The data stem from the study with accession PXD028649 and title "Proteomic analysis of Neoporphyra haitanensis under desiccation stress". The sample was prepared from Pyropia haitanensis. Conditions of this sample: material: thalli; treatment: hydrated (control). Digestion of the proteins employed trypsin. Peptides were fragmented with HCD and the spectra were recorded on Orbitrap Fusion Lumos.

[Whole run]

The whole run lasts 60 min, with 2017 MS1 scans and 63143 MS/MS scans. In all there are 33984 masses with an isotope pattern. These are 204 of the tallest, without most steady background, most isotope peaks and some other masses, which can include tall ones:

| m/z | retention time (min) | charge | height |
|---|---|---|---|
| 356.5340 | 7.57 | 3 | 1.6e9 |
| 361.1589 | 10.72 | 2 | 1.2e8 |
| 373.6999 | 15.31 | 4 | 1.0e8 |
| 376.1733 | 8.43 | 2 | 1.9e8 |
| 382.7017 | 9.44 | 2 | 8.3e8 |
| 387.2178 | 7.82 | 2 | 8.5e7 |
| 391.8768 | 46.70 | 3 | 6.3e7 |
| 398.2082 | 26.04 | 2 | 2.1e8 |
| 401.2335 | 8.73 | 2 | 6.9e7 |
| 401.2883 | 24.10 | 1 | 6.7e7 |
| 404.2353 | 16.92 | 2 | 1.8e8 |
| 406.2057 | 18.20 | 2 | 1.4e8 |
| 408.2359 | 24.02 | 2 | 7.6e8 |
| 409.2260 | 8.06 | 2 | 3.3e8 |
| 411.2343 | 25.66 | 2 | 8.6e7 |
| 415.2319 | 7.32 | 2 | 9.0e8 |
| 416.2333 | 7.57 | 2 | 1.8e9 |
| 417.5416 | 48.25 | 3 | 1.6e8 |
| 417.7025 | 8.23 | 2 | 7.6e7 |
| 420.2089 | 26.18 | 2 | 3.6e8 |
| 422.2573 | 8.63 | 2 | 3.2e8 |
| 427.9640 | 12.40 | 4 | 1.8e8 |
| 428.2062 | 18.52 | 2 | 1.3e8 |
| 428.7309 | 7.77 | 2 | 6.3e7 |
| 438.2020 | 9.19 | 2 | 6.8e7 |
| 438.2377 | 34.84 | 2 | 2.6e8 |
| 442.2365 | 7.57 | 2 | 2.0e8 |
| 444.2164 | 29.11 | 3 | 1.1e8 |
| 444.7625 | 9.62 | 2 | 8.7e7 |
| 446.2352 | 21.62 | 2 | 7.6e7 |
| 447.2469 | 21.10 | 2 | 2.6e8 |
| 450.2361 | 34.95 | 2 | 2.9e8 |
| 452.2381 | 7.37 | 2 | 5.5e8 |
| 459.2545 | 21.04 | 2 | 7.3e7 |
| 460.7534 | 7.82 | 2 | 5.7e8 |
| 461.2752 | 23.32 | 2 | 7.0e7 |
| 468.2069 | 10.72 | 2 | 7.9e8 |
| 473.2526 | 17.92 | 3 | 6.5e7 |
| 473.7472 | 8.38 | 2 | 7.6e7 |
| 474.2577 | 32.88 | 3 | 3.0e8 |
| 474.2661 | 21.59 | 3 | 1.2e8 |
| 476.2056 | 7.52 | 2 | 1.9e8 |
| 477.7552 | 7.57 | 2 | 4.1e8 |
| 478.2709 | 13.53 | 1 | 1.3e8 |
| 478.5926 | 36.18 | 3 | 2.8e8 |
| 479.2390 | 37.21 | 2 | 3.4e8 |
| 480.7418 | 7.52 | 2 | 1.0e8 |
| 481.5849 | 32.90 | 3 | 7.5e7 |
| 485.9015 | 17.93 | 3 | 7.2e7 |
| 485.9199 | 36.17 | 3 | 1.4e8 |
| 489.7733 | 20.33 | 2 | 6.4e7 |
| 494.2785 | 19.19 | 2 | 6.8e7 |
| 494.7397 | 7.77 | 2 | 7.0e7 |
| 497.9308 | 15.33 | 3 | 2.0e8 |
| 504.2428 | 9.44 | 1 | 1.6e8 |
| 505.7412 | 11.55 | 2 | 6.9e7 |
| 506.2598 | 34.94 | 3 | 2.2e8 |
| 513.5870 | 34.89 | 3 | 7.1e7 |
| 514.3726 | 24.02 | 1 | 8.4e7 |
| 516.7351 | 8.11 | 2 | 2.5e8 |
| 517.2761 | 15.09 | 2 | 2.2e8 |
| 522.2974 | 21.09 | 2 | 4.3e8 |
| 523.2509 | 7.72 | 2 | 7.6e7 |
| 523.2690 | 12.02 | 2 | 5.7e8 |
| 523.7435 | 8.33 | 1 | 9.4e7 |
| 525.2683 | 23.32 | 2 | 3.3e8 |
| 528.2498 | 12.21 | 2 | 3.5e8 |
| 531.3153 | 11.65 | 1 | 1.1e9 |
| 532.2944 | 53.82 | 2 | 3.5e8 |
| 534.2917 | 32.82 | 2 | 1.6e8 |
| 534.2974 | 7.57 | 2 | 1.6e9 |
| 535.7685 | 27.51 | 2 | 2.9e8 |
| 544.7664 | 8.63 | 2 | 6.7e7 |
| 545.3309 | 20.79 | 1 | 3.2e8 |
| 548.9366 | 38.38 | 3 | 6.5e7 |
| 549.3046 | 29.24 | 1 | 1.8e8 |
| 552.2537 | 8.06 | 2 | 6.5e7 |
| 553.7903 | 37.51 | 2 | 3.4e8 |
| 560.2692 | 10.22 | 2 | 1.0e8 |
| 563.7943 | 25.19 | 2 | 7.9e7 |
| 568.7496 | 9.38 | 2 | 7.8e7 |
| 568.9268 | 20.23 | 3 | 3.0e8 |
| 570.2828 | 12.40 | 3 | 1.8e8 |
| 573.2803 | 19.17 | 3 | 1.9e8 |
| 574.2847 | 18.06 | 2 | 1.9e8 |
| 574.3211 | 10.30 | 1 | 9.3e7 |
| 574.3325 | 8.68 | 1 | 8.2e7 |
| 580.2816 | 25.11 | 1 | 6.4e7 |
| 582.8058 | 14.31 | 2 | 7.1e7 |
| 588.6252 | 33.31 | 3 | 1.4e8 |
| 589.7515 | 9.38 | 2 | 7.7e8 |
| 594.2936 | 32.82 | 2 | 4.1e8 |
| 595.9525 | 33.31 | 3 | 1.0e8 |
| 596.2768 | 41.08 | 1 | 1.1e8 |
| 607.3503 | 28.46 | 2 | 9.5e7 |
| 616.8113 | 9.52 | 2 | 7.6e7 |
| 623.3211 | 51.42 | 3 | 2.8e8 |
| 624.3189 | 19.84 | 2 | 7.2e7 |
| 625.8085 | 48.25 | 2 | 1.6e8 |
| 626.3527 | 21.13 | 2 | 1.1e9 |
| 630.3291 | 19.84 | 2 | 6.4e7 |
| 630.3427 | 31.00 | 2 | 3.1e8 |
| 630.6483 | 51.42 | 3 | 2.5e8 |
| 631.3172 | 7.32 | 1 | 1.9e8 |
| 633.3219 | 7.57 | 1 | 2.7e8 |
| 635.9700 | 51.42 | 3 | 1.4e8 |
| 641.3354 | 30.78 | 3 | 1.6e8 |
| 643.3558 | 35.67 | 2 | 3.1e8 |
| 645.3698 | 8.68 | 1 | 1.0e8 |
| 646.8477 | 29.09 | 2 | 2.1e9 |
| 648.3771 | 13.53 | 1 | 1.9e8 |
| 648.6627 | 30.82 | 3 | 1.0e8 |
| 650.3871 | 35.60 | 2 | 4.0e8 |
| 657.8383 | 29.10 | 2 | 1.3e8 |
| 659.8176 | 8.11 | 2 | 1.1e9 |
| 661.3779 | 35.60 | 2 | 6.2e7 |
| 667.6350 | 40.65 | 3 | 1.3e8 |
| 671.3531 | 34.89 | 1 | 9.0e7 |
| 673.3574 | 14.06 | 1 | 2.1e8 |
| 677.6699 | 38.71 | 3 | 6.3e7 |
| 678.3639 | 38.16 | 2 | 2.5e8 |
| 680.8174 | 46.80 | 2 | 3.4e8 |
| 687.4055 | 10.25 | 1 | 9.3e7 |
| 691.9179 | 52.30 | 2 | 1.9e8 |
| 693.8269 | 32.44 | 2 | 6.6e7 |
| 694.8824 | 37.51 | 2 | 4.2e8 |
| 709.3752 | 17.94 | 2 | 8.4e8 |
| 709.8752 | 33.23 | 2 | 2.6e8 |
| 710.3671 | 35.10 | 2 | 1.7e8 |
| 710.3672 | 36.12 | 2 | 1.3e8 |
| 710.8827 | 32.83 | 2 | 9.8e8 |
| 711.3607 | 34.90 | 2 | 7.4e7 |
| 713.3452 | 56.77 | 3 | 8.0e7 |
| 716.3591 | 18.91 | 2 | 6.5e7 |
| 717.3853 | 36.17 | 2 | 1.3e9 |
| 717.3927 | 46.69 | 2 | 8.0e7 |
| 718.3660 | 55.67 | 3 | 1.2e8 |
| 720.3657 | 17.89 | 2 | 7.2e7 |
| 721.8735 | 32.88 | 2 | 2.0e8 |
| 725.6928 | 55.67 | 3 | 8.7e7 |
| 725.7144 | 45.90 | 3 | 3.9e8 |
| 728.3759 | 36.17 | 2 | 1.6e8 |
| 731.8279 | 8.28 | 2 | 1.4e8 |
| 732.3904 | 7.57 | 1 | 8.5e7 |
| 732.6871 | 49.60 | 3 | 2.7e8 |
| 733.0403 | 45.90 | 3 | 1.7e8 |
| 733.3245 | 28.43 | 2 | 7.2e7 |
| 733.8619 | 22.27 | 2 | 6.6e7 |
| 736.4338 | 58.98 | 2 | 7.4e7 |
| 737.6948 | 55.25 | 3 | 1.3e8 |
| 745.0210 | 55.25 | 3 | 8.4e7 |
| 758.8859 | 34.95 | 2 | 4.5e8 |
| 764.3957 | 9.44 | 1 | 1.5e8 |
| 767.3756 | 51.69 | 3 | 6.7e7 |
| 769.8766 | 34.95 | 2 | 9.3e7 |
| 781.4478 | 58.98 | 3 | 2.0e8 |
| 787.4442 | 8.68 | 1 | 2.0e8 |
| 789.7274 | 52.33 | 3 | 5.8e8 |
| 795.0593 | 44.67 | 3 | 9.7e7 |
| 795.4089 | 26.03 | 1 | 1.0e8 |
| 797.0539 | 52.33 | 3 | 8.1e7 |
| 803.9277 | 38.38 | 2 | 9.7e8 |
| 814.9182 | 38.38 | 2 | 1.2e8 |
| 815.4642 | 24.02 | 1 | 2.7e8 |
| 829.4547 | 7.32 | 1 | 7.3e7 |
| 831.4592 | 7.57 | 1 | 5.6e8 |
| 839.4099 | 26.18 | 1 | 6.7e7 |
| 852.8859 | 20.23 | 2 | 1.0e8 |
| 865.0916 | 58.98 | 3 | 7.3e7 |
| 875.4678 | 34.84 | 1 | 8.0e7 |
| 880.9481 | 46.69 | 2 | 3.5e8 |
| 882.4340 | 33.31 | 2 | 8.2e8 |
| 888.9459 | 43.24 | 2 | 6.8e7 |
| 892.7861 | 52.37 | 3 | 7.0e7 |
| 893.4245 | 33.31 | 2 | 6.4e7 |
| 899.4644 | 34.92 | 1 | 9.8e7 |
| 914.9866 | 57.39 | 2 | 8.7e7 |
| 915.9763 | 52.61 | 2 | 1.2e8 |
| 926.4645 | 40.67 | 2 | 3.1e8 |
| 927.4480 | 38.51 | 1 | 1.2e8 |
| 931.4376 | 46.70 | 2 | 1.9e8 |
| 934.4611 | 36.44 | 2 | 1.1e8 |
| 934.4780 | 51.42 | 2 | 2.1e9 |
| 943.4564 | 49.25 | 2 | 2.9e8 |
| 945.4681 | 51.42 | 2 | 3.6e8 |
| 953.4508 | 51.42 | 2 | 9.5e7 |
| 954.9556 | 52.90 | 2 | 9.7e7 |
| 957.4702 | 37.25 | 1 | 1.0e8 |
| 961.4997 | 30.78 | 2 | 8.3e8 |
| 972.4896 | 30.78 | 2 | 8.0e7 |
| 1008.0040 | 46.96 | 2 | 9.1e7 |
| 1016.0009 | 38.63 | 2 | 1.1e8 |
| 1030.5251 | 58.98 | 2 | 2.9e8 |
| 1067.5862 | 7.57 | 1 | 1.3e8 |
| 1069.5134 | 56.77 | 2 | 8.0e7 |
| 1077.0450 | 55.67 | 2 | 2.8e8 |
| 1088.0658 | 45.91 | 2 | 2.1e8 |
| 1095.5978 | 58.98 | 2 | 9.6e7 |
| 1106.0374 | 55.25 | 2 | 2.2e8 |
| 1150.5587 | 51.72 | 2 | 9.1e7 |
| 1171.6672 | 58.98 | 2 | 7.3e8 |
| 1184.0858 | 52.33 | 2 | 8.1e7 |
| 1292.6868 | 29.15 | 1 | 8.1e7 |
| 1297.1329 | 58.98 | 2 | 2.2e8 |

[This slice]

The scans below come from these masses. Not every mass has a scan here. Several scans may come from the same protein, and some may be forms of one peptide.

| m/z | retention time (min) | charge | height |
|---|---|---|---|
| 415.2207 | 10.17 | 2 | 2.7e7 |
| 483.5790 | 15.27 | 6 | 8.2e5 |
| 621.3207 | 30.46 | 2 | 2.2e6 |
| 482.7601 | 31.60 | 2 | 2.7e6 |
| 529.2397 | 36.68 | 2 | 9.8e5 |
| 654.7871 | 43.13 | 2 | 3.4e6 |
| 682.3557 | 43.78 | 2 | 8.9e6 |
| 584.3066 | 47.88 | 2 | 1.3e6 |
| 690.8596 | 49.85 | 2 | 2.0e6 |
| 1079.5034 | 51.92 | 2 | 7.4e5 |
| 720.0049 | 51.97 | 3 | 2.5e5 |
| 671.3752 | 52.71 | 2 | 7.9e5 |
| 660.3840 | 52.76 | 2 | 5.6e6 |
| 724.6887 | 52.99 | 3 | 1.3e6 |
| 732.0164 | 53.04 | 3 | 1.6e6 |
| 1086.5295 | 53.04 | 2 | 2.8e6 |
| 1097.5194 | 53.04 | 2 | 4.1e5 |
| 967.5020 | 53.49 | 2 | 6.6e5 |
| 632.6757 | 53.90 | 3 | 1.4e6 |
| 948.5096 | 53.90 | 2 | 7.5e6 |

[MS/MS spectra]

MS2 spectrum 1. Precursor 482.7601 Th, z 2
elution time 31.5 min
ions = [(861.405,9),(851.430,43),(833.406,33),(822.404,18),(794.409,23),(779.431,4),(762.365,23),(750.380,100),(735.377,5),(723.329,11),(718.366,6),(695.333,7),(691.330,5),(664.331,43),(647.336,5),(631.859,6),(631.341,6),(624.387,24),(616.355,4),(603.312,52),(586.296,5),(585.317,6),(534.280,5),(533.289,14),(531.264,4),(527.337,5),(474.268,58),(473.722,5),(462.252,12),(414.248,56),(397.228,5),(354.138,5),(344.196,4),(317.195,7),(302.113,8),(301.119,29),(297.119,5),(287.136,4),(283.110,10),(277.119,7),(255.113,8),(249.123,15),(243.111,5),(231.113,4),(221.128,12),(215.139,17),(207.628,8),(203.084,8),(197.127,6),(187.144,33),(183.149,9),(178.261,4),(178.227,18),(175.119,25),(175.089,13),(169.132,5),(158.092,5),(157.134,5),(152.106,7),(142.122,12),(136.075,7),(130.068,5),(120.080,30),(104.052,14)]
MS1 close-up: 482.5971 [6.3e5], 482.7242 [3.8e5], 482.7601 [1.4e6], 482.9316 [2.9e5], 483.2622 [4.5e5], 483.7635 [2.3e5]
Fragment matches: y6 750.380; y4 474.268; y5 603.312; y7 851.430; a2 187.144; imm F 120.080; y1 175.119; b2 215.139; internal TF 249.123; internal TF-CO 221.128; internal FE 277.119; b2-H2O 197.127; y1-NH3 158.092; b3-H2O 344.196; internal TF-H2O 231.113; y2-NH3 287.136
Putative IDs:
1. LTFEGIER - 95%
Protein: Uncharacterized protein (I4F81_011293, A0ACC3CFD5, Pyropia yezoensis)

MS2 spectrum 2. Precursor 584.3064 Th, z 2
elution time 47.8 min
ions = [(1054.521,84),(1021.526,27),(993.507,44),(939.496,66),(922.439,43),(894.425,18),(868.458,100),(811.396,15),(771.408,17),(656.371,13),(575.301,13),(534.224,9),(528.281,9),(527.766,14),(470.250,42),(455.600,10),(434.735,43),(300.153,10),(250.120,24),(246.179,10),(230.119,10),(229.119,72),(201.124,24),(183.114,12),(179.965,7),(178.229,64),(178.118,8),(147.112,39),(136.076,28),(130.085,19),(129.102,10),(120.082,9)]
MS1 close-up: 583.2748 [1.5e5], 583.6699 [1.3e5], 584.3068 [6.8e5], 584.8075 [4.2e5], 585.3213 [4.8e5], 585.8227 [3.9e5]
Fragment matches: y8 868.458; y10 1054.521; b2 229.119; y9 939.496; b9 922.439; y8^2+ 434.735; y9^2+ 470.250; y1 147.112; a2 201.124; y1-NH3 130.085; y7 771.408; y10^2+ 527.766; parent-H2O^2+ 575.301; y2 246.179; y1-H2O 129.102; b3 300.153; b5 534.224; imm F 120.082
Putative IDs:
1. LDAPDIFGAVK + a sodium ion in place of a proton (+21.982 Da) (site open) - 90%
Protein: Uncharacterized protein (I4F81_000523, A0ACC3BIX4, Pyropia yezoensis)

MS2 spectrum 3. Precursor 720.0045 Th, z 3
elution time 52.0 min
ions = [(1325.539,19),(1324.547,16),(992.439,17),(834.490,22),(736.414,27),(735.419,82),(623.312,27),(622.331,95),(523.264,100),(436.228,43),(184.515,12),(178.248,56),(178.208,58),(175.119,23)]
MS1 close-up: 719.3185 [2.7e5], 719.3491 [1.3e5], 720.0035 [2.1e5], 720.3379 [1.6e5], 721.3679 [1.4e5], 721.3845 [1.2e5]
Fragment matches: y5 523.264; y6 622.331; y7 735.419; y4 436.228; y1 175.119; y8 834.490
Putative IDs:
1. DGSLSYVEDNDEVLVSGFGR - 90%
Protein: Uncharacterized protein (I4F81_005723, A0ACC3BYQ4, Pyropia yezoensis)

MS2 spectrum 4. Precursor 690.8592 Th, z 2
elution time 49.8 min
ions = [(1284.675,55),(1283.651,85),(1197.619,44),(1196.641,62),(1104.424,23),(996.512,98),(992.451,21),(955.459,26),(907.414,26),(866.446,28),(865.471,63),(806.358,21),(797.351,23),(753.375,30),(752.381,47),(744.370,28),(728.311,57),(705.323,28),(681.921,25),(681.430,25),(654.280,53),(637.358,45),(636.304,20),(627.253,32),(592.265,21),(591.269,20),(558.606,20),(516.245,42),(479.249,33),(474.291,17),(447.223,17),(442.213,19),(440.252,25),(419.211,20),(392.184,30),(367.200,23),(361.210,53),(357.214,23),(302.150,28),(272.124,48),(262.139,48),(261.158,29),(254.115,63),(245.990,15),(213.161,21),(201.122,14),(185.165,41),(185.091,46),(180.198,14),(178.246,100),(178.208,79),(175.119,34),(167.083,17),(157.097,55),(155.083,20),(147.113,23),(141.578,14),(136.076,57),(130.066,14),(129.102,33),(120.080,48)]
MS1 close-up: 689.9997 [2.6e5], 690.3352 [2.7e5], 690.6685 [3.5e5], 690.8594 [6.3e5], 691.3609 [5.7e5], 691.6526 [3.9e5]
Fragment matches: y8 996.512; y11 1283.651; b3-H2O 254.115; y7 865.471; y10 1196.641; imm Y 136.076; a2 157.097; y3 361.210; b3 272.124; y2 262.139; y6 752.381; b2 185.091; y5 637.358; b5 516.245; internal IV-CO 185.165; y1-H2O 129.102; b7 744.370; b8 907.414; b4-H2O 367.200; y1 147.113; internal IV 213.161; b2-H2O 167.083; y4 474.291; internal SL 201.122
Putative IDs:
1. PSSLMIDYIVDK - 99%
Protein: Uncharacterized protein (I4F81_012578, A0ACC3CJH4, Pyropia yezoensis)

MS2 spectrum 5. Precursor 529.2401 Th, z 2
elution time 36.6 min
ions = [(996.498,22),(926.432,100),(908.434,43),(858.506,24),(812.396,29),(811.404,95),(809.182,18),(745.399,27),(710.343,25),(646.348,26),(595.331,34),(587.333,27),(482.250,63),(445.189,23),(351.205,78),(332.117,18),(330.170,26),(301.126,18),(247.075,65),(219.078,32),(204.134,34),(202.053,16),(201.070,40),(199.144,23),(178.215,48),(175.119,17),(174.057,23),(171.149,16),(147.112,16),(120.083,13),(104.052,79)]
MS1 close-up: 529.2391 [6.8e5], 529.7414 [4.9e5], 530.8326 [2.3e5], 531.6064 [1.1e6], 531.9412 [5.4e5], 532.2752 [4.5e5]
Fragment matches: y8 926.432; y7 811.404; imm M 104.052; y3 351.205; b2 247.075; y4 482.250; y8-H2O 908.434; y5 595.331; y2 204.134; a2 219.078; y6 710.343; y1 147.112; imm F 120.083
Putative IDs:
1. MDTDIMFGK - 99%
Protein: Uncharacterized protein (I4F81_012578, A0ACC3CJH4, Pyropia yezoensis)

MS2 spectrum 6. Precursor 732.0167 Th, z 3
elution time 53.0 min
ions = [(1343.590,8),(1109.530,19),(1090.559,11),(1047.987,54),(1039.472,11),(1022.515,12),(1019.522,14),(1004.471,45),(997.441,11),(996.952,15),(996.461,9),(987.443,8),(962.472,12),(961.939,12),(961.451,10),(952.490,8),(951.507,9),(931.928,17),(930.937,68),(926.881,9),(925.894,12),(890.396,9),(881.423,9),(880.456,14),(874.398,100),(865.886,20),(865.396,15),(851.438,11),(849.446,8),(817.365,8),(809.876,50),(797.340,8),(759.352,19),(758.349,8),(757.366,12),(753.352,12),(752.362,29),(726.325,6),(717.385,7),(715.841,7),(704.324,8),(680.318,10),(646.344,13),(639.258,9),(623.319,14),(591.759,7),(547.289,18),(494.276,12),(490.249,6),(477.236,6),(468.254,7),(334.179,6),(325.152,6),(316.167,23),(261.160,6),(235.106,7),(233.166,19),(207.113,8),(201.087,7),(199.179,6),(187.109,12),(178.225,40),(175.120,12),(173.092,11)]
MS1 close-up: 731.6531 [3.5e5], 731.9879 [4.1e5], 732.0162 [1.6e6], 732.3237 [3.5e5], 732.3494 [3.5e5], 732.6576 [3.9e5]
Fragment matches: y16^2+ 874.398; y17^2+ 930.937; y19^2+ 1047.987; y15^2+ 809.876; y18^2+ 1004.471; y6 752.362; b3-H2O 316.167; y16-NH3^2+ 865.886; internal FI-CO 233.166; y14^2+ 759.352; y10 1109.530; y16-H2O^2+ 865.396; y5 623.319; y1 175.120; y4 494.276; b2 187.109; y19-NH3^2+ 1039.472; y7 851.438; internal EA-CO 173.092; y12^2+ 680.318; internal EA 201.087; y13^2+ 715.841; b3 334.179; internal FI 261.160; internal SFIE 477.236
Putative IDs:
1. VSFIETSALDGSNVEEAFTR plus a sodium ion in place of a proton (+21.982 Da), site not determined - 90%
Protein: Uncharacterized protein (I4F81_011293, A0ACC3CFD5, Pyropia yezoensis)

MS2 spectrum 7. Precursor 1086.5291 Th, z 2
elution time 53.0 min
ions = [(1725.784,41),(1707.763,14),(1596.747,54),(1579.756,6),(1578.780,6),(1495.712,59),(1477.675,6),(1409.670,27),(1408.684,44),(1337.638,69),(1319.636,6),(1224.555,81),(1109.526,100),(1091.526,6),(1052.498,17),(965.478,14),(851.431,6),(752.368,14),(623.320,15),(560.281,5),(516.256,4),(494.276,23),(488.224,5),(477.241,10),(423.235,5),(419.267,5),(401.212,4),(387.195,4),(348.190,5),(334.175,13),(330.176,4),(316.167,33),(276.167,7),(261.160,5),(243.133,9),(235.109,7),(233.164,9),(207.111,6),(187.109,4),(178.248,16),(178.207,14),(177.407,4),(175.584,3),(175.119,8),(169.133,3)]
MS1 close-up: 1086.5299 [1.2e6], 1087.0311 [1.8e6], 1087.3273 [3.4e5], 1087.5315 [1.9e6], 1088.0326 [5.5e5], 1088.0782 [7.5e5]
Against scan 6, this peptide measures about 21.98 Da lighter. Shared peaks include scan 6's b2, b3, y1, y4, y5, y6, y7 and y10.
Fragment matches: y10 1109.526; y11 1224.555; y12 1337.638; y14 1495.712; y15 1596.747; y13 1408.684; y16 1725.784; b3-H2O 316.167; y4 494.276; y9 1052.498; y5 623.320; y6 752.368; y16-H2O 1707.763; y8 965.478; b3 334.175; y4-NH3 477.241; internal FI-CO 233.164; internal IE 243.133; y1 175.119; y2 276.167; internal SF 235.109; y10-H2O 1091.526; y7 851.431; y14-H2O 1477.675; y12-H2O 1319.636; y3 423.235; internal SFI 348.190; internal FI 261.160; b2 187.109
Putative IDs:
1. VSFIETSALDGSNVEEAFTR - 99%
Protein: Uncharacterized protein (I4F81_011293, A0ACC3CFD5, Pyropia yezoensis)

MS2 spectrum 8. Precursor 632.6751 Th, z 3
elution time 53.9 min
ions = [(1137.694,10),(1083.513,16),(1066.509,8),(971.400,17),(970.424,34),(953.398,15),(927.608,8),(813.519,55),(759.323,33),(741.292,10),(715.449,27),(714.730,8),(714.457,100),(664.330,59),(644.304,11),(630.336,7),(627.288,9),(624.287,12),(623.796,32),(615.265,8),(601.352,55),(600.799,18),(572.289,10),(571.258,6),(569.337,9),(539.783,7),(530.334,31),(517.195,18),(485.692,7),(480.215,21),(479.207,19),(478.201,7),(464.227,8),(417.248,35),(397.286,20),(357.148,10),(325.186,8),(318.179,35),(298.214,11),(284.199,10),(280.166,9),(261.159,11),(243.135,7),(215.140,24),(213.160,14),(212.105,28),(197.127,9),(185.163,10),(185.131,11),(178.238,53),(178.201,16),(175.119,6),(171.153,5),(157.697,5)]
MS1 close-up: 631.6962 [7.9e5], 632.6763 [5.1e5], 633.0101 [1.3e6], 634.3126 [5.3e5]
Fragment matches: y7 714.457; y8 813.519; y4 417.248; y3 318.179; b9 970.424; b7 759.323; y5 530.334; internal PN 212.105; a2 215.140; internal IVIA 397.286; b10 1083.513; b9-NH3 953.398; internal IV 213.160; y2 261.159; internal IAL 298.214; internal IA 185.131; b6 644.304; y11 1137.694; internal VIA 284.199; b2 243.135
Putative IDs:
1. ELTDNADPNIVIALVGNK - 99%
Protein: Uncharacterized protein (I4F81_011293, A0ACC3CFD5, Pyropia yezoensis)

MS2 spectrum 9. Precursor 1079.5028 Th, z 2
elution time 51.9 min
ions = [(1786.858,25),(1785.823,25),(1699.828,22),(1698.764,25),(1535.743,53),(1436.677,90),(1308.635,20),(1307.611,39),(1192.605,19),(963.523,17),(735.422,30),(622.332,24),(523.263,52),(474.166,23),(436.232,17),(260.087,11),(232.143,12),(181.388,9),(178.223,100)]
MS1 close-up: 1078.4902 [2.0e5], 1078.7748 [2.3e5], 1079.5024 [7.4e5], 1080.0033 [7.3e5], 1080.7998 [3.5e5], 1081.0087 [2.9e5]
The same neutral mass as scan 3, at another charge and at about the same time. The peaks in common include that scan's y4, y5, y6 and y7.
Fragment matches: y13 1436.677; y14 1535.743; y5 523.263; y12 1307.611; y7 735.422; y15 1698.764; y16 1785.823; y6 622.332; y11 1192.605; y9 963.523; y4 436.232; y2 232.143; b3 260.087
Putative IDs:
1. DGSLSYVEDNDEVLVSGFGR - 99%
Protein: Uncharacterized protein (I4F81_005723, A0ACC3BYQ4, Pyropia yezoensis)

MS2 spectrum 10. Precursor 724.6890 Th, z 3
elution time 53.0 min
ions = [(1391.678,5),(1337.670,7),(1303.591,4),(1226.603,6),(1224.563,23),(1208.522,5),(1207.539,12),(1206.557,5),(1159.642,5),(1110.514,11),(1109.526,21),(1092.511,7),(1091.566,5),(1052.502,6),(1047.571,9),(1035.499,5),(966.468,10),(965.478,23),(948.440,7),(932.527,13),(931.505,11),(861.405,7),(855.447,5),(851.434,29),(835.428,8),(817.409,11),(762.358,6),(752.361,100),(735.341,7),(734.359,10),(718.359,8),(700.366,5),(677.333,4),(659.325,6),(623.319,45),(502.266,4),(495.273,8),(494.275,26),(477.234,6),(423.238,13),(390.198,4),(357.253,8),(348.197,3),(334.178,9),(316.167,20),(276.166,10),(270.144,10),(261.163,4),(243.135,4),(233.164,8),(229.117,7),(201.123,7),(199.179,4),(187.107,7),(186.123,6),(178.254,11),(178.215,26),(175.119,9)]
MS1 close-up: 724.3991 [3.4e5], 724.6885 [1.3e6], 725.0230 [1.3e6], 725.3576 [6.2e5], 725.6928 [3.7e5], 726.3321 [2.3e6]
The same neutral mass as scan 7, in a different charge state and at about the same time. The peaks in common include that scan's y4, y5, y6, y7, y8, y9, y10 and y11.
Fragment matches: y6 752.361; y5 623.319; y7 851.434; y4 494.275; y11 1224.563; y8 965.478; y10 1109.526; b3-H2O 316.167; y3 423.238; y11-NH3 1207.539; b8-H2O 817.409; y6-H2O 734.359; y2 276.166; b3 334.178; y1 175.119; internal FI-CO 233.164; b8 835.428; y10-NH3 1092.511; b2 187.107; y6-NH3 735.341; y8-NH3 948.440; y9 1052.502; internal SFIE 477.234; y9-NH3 1035.499; y13-NH3 1391.678; y11-H2O 1206.557; internal FI 261.163; internal IE 243.135; internal SFI 348.197
Putative IDs:
1. VSFIETSALDGSNVEEAFTR - 99%
Protein: Uncharacterized protein (I4F81_011293, A0ACC3CFD5, Pyropia yezoensis)

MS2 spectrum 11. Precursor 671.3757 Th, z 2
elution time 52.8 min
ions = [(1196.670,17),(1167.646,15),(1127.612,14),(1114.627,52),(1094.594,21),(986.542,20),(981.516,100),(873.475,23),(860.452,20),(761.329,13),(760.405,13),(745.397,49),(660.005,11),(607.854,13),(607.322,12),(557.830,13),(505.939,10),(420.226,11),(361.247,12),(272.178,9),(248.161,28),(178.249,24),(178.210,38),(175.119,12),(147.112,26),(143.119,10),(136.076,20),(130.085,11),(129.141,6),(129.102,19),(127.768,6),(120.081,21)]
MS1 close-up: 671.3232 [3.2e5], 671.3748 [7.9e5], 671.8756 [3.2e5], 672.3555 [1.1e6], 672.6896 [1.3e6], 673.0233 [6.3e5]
Fragment matches: b10 981.516; y10 1114.627; y2 248.161; y1 147.112; y7 873.475; b11 1094.594; y8 986.542; imm Y 136.076; y1-H2O 129.102; y11-NH3 1196.670; y6 760.405; y3 361.247; y1-NH3 130.085
Putative IDs:
1. GAVGALLVYDITK plus a sodium ion in place of a proton (+21.982 Da), site not determined - 90%
Protein: Uncharacterized protein (I4F81_011293, A0ACC3CFD5, Pyropia yezoensis)

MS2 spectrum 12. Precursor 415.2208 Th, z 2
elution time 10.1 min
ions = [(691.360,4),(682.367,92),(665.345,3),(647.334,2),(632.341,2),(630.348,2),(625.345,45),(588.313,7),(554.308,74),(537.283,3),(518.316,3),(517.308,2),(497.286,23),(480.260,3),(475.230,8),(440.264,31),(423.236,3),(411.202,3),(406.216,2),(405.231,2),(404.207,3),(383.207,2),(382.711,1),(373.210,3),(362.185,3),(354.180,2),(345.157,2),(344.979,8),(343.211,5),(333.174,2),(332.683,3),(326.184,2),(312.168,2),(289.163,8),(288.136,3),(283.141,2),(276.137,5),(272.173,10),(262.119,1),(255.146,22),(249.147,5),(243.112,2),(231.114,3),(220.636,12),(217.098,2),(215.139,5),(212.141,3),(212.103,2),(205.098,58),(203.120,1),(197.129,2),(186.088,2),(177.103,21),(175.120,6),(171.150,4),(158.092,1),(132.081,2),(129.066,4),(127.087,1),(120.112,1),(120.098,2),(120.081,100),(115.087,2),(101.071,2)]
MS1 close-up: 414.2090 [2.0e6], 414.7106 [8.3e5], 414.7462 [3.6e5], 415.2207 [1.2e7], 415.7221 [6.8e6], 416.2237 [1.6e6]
Fragment matches: imm F 120.081; y8 682.367; y6 554.308; b2 205.098; y7 625.345; y4 440.264; y5 497.286; y2-NH3 255.146; a2 177.103; y4^2+ 220.636; y2 272.173; y1 175.120; y3 343.211; y5^2+ 249.147; b3 276.137; internal GA 129.066; y8-NH3 665.345; y5-NH3 480.260; y4-NH3 423.236; y6-NH3 537.283; internal AGGP 283.141; internal GGP 212.103; internal GAGG 243.112; y3-NH3 326.184; internal GAG 186.088; internal GA-CO 101.071; parent-H2O^2+ 406.216; y8-NH3^2+ 333.174; y1-NH3 158.092
Putative IDs:
1. FGAGGPAPR - 99%
Protein: Uncharacterized protein (I4F81_000523, A0ACC3BIX4, Pyropia yezoensis)

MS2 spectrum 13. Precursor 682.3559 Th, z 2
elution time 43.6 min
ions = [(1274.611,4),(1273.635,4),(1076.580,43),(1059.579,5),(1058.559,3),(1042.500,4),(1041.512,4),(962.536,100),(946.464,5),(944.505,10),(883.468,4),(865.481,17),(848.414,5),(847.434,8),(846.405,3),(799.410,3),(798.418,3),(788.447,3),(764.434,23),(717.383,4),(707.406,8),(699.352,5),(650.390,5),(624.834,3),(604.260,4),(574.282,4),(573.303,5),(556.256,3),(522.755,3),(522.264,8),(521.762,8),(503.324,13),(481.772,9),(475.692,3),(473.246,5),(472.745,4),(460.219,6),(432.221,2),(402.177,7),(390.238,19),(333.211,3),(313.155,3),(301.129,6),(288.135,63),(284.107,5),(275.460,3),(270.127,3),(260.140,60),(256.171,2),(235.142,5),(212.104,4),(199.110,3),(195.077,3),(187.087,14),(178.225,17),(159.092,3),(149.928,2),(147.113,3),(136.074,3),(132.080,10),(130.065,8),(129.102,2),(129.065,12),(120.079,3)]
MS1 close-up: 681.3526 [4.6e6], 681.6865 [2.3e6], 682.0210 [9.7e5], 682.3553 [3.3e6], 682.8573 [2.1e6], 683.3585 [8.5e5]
Fragment matches: y10 962.536; b2 288.135; a2 260.140; y11 1076.580; y8 764.434; y4 390.238; y9 865.481; y5 503.324; y10^2+ 481.772; y7 707.406; b3 402.177; internal PTGGF 460.219; internal WN 301.129; internal PTGGFI 573.303; y6 650.390; internal NP 212.104; y1 147.113; b2-H2O 270.127; y11-H2O 1058.559; imm F 120.079; y3 333.211; imm W 159.092; internal PT 199.110; y1-H2O 129.102
Putative IDs:
1. TWNPTGGFIGSVK - 99%
Protein: Uncharacterized protein (I4F81_010778, A0ACC3CDN6, Pyropia yezoensis)

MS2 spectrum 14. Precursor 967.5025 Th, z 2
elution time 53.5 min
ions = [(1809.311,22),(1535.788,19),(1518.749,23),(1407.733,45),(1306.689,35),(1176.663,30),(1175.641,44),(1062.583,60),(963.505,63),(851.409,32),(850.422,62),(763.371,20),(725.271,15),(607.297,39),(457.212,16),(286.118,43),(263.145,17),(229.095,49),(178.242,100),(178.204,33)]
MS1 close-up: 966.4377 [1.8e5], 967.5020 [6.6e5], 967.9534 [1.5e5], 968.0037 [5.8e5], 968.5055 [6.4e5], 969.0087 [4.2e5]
Fragment matches: y9 963.505; y8 850.422; y10 1062.583; b2 229.095; y13 1407.733; y11 1175.641; b3 286.118; y5 607.297; y12 1306.689; y14-NH3 1518.749; y7 763.371; y14 1535.788
Putative IDs:
1. NNGLQTMLVLSGVTTEEK - 99%
Protein: Uncharacterized protein (I4F81_012578, A0ACC3CJH4, Pyropia yezoensis)

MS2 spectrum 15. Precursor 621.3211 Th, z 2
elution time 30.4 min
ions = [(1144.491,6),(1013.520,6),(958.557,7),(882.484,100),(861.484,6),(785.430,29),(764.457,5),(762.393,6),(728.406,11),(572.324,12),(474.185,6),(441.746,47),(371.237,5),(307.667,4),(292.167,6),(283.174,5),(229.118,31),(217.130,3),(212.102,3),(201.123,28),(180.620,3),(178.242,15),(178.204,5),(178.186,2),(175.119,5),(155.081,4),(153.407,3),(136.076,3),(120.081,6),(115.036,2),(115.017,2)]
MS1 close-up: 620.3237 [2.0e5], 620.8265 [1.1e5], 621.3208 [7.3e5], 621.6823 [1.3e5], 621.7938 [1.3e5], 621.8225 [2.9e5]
Fragment matches: y9 882.484; y9^2+ 441.746; b2 229.118; y8 785.430; a2 201.123; y5 572.324; y7 728.406; y10 1013.520; y3 371.237; y1 175.119; internal PG 155.081; internal PGG 212.102
Putative IDs:
1. DLMPGGVNSPVR - 99%
Protein: Uncharacterized protein (I4F81_004826, A0ACC3BWI9, Pyropia yezoensis)

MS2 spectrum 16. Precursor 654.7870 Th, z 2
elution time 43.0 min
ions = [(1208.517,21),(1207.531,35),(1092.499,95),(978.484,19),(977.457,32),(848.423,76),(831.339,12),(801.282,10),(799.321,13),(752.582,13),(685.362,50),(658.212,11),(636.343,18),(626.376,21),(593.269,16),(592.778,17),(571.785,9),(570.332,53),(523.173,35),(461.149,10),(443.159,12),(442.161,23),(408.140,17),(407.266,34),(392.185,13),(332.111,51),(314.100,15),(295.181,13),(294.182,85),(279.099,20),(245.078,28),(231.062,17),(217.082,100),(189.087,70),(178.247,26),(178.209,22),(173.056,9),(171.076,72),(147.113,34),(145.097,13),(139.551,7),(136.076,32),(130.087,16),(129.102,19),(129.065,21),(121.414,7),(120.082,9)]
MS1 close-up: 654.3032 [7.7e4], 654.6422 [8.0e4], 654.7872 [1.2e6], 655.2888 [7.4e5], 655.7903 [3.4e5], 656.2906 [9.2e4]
Fragment matches: b2 217.082; y8 1092.499; y2 294.182; y6 848.423; a2 189.087; y4 570.332; b3 332.111; y5 685.362; internal DDEY 523.173; y9 1207.531; y3 407.266; y1 147.113; imm Y 136.076; y7 977.457; internal DE 245.078; internal YDY 442.161; internal YD 279.099; y1-H2O 129.102; internal DEY 408.140; internal DD 231.062; y1-NH3 130.087; b3-H2O 314.100; internal DYL 392.185; b4 461.149; imm F 120.082
Putative IDs:
1. TDDEYDYLFK - 99%
Protein: Uncharacterized protein (I4F81_011293, A0ACC3CFD5, Pyropia yezoensis)

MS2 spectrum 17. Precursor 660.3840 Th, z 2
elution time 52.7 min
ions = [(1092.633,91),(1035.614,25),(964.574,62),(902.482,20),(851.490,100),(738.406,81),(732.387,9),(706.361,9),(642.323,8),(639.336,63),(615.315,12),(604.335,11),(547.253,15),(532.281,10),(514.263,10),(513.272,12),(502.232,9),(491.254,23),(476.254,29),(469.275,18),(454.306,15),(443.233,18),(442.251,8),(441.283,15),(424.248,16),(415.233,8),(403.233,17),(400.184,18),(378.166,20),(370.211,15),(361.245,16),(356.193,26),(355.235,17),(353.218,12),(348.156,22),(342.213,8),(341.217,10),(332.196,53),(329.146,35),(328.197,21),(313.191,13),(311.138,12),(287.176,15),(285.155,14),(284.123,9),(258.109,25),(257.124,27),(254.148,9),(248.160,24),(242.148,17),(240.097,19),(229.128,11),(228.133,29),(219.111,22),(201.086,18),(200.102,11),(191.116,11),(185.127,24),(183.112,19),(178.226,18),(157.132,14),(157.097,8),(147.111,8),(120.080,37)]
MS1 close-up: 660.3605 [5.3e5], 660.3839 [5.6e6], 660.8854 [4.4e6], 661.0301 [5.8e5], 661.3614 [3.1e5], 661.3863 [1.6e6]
Relative to scan 11, this peptide measures about 21.98 Da lighter. The peaks in common include scan 11's y1, y2 and y3. Moved by the same mass: that scan's y6 to 738.406, y7 to 851.490, y8 to 964.574, y10 to 1092.633.
Fragment matches: y7 851.490; y10 1092.633; y6 738.406; y5 639.336; y8 964.574; b3 228.133; b5 356.193; y9 1035.614; y2 248.160; internal LVYD 491.254; a5 328.197; internal VYD 378.166; b6 469.275; internal GALL 355.235; internal GAL 242.148; y3 361.245; a6 441.283; b4 285.155; internal VGAL 341.217; y1 147.111
Putative IDs:
1. GAVGALLVYDITK - 99%
Protein: Uncharacterized protein (I4F81_011293, A0ACC3CFD5, Pyropia yezoensis)

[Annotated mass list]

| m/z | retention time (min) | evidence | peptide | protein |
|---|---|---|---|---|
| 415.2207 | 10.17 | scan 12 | FGAGGPAPR | Uncharacterized protein (A0ACC3BIX4) |
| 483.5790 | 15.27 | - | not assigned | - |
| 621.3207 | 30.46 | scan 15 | DLMPGGVNSPVR | Uncharacterized protein (A0ACC3BWI9) |
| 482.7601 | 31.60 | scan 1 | LTFEGIER | Uncharacterized protein (A0ACC3CFD5) |
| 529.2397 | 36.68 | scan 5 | MDTDIMFGK | Uncharacterized protein (A0ACC3CJH4) |
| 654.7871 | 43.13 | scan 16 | TDDEYDYLFK | Uncharacterized protein (A0ACC3CFD5) |
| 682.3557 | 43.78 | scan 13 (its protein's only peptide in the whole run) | TWNPTGGFIGSVK | Uncharacterized protein (A0ACC3CDN6) (rests on one peptide) |
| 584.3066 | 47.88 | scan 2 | LDAPDIFGAVK with a sodium ion in place of a proton (+21.982 Da) (unlocalised) | Uncharacterized protein (A0ACC3BIX4) |
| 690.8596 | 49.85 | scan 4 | PSSLMIDYIVDK | Uncharacterized protein (A0ACC3CJH4) |
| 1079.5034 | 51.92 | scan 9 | DGSLSYVEDNDEVLVSGFGR | Uncharacterized protein (A0ACC3BYQ4) |
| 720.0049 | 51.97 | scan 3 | DGSLSYVEDNDEVLVSGFGR | Uncharacterized protein (A0ACC3BYQ4) |
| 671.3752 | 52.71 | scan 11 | GAVGALLVYDITK, carrying a sodium ion in place of a proton (+21.982 Da) at an undetermined site | Uncharacterized protein (A0ACC3CFD5) |
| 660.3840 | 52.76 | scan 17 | GAVGALLVYDITK | Uncharacterized protein (A0ACC3CFD5) |
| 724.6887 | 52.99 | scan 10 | VSFIETSALDGSNVEEAFTR | Uncharacterized protein (A0ACC3CFD5) |
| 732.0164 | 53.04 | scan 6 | VSFIETSALDGSNVEEAFTR + a sodium ion in place of a proton (+21.982 Da) (site open) | Uncharacterized protein (A0ACC3CFD5) |
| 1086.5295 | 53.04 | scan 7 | VSFIETSALDGSNVEEAFTR | Uncharacterized protein (A0ACC3CFD5) |
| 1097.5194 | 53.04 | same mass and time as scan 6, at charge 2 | VSFIETSALDGSNVEEAFTR with a sodium ion in place of a proton (+21.982 Da); the site is not settled | Uncharacterized protein (A0ACC3CFD5) |
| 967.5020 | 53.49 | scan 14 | NNGLQTMLVLSGVTTEEK | Uncharacterized protein (A0ACC3CJH4) |
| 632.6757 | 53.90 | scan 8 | ELTDNADPNIVIALVGNK | Uncharacterized protein (A0ACC3CFD5) |
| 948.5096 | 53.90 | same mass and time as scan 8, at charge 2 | ELTDNADPNIVIALVGNK | Uncharacterized protein (A0ACC3CFD5) |

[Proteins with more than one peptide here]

- Scans 1, 6, 7, 8, 10, 11, 16 and 17: 5 peptides of Uncharacterized protein (I4F81_011293, A0ACC3CFD5, Pyropia yezoensis). These scans cover residues 4-13, 83-95, 97-104, 108-125 and 148-167 of its 215 residues.
- Scans 2 and 12: 2 peptides of Uncharacterized protein (I4F81_000523, A0ACC3BIX4, Pyropia yezoensis). These scans cover residues 130-138 and 142-152 of its 194 residues.
- Scans 4, 5 and 14: 3 peptides of Uncharacterized protein (I4F81_012578, A0ACC3CJH4, Pyropia yezoensis). These scans cover residues 436-447 and 462-488 of its 510 residues.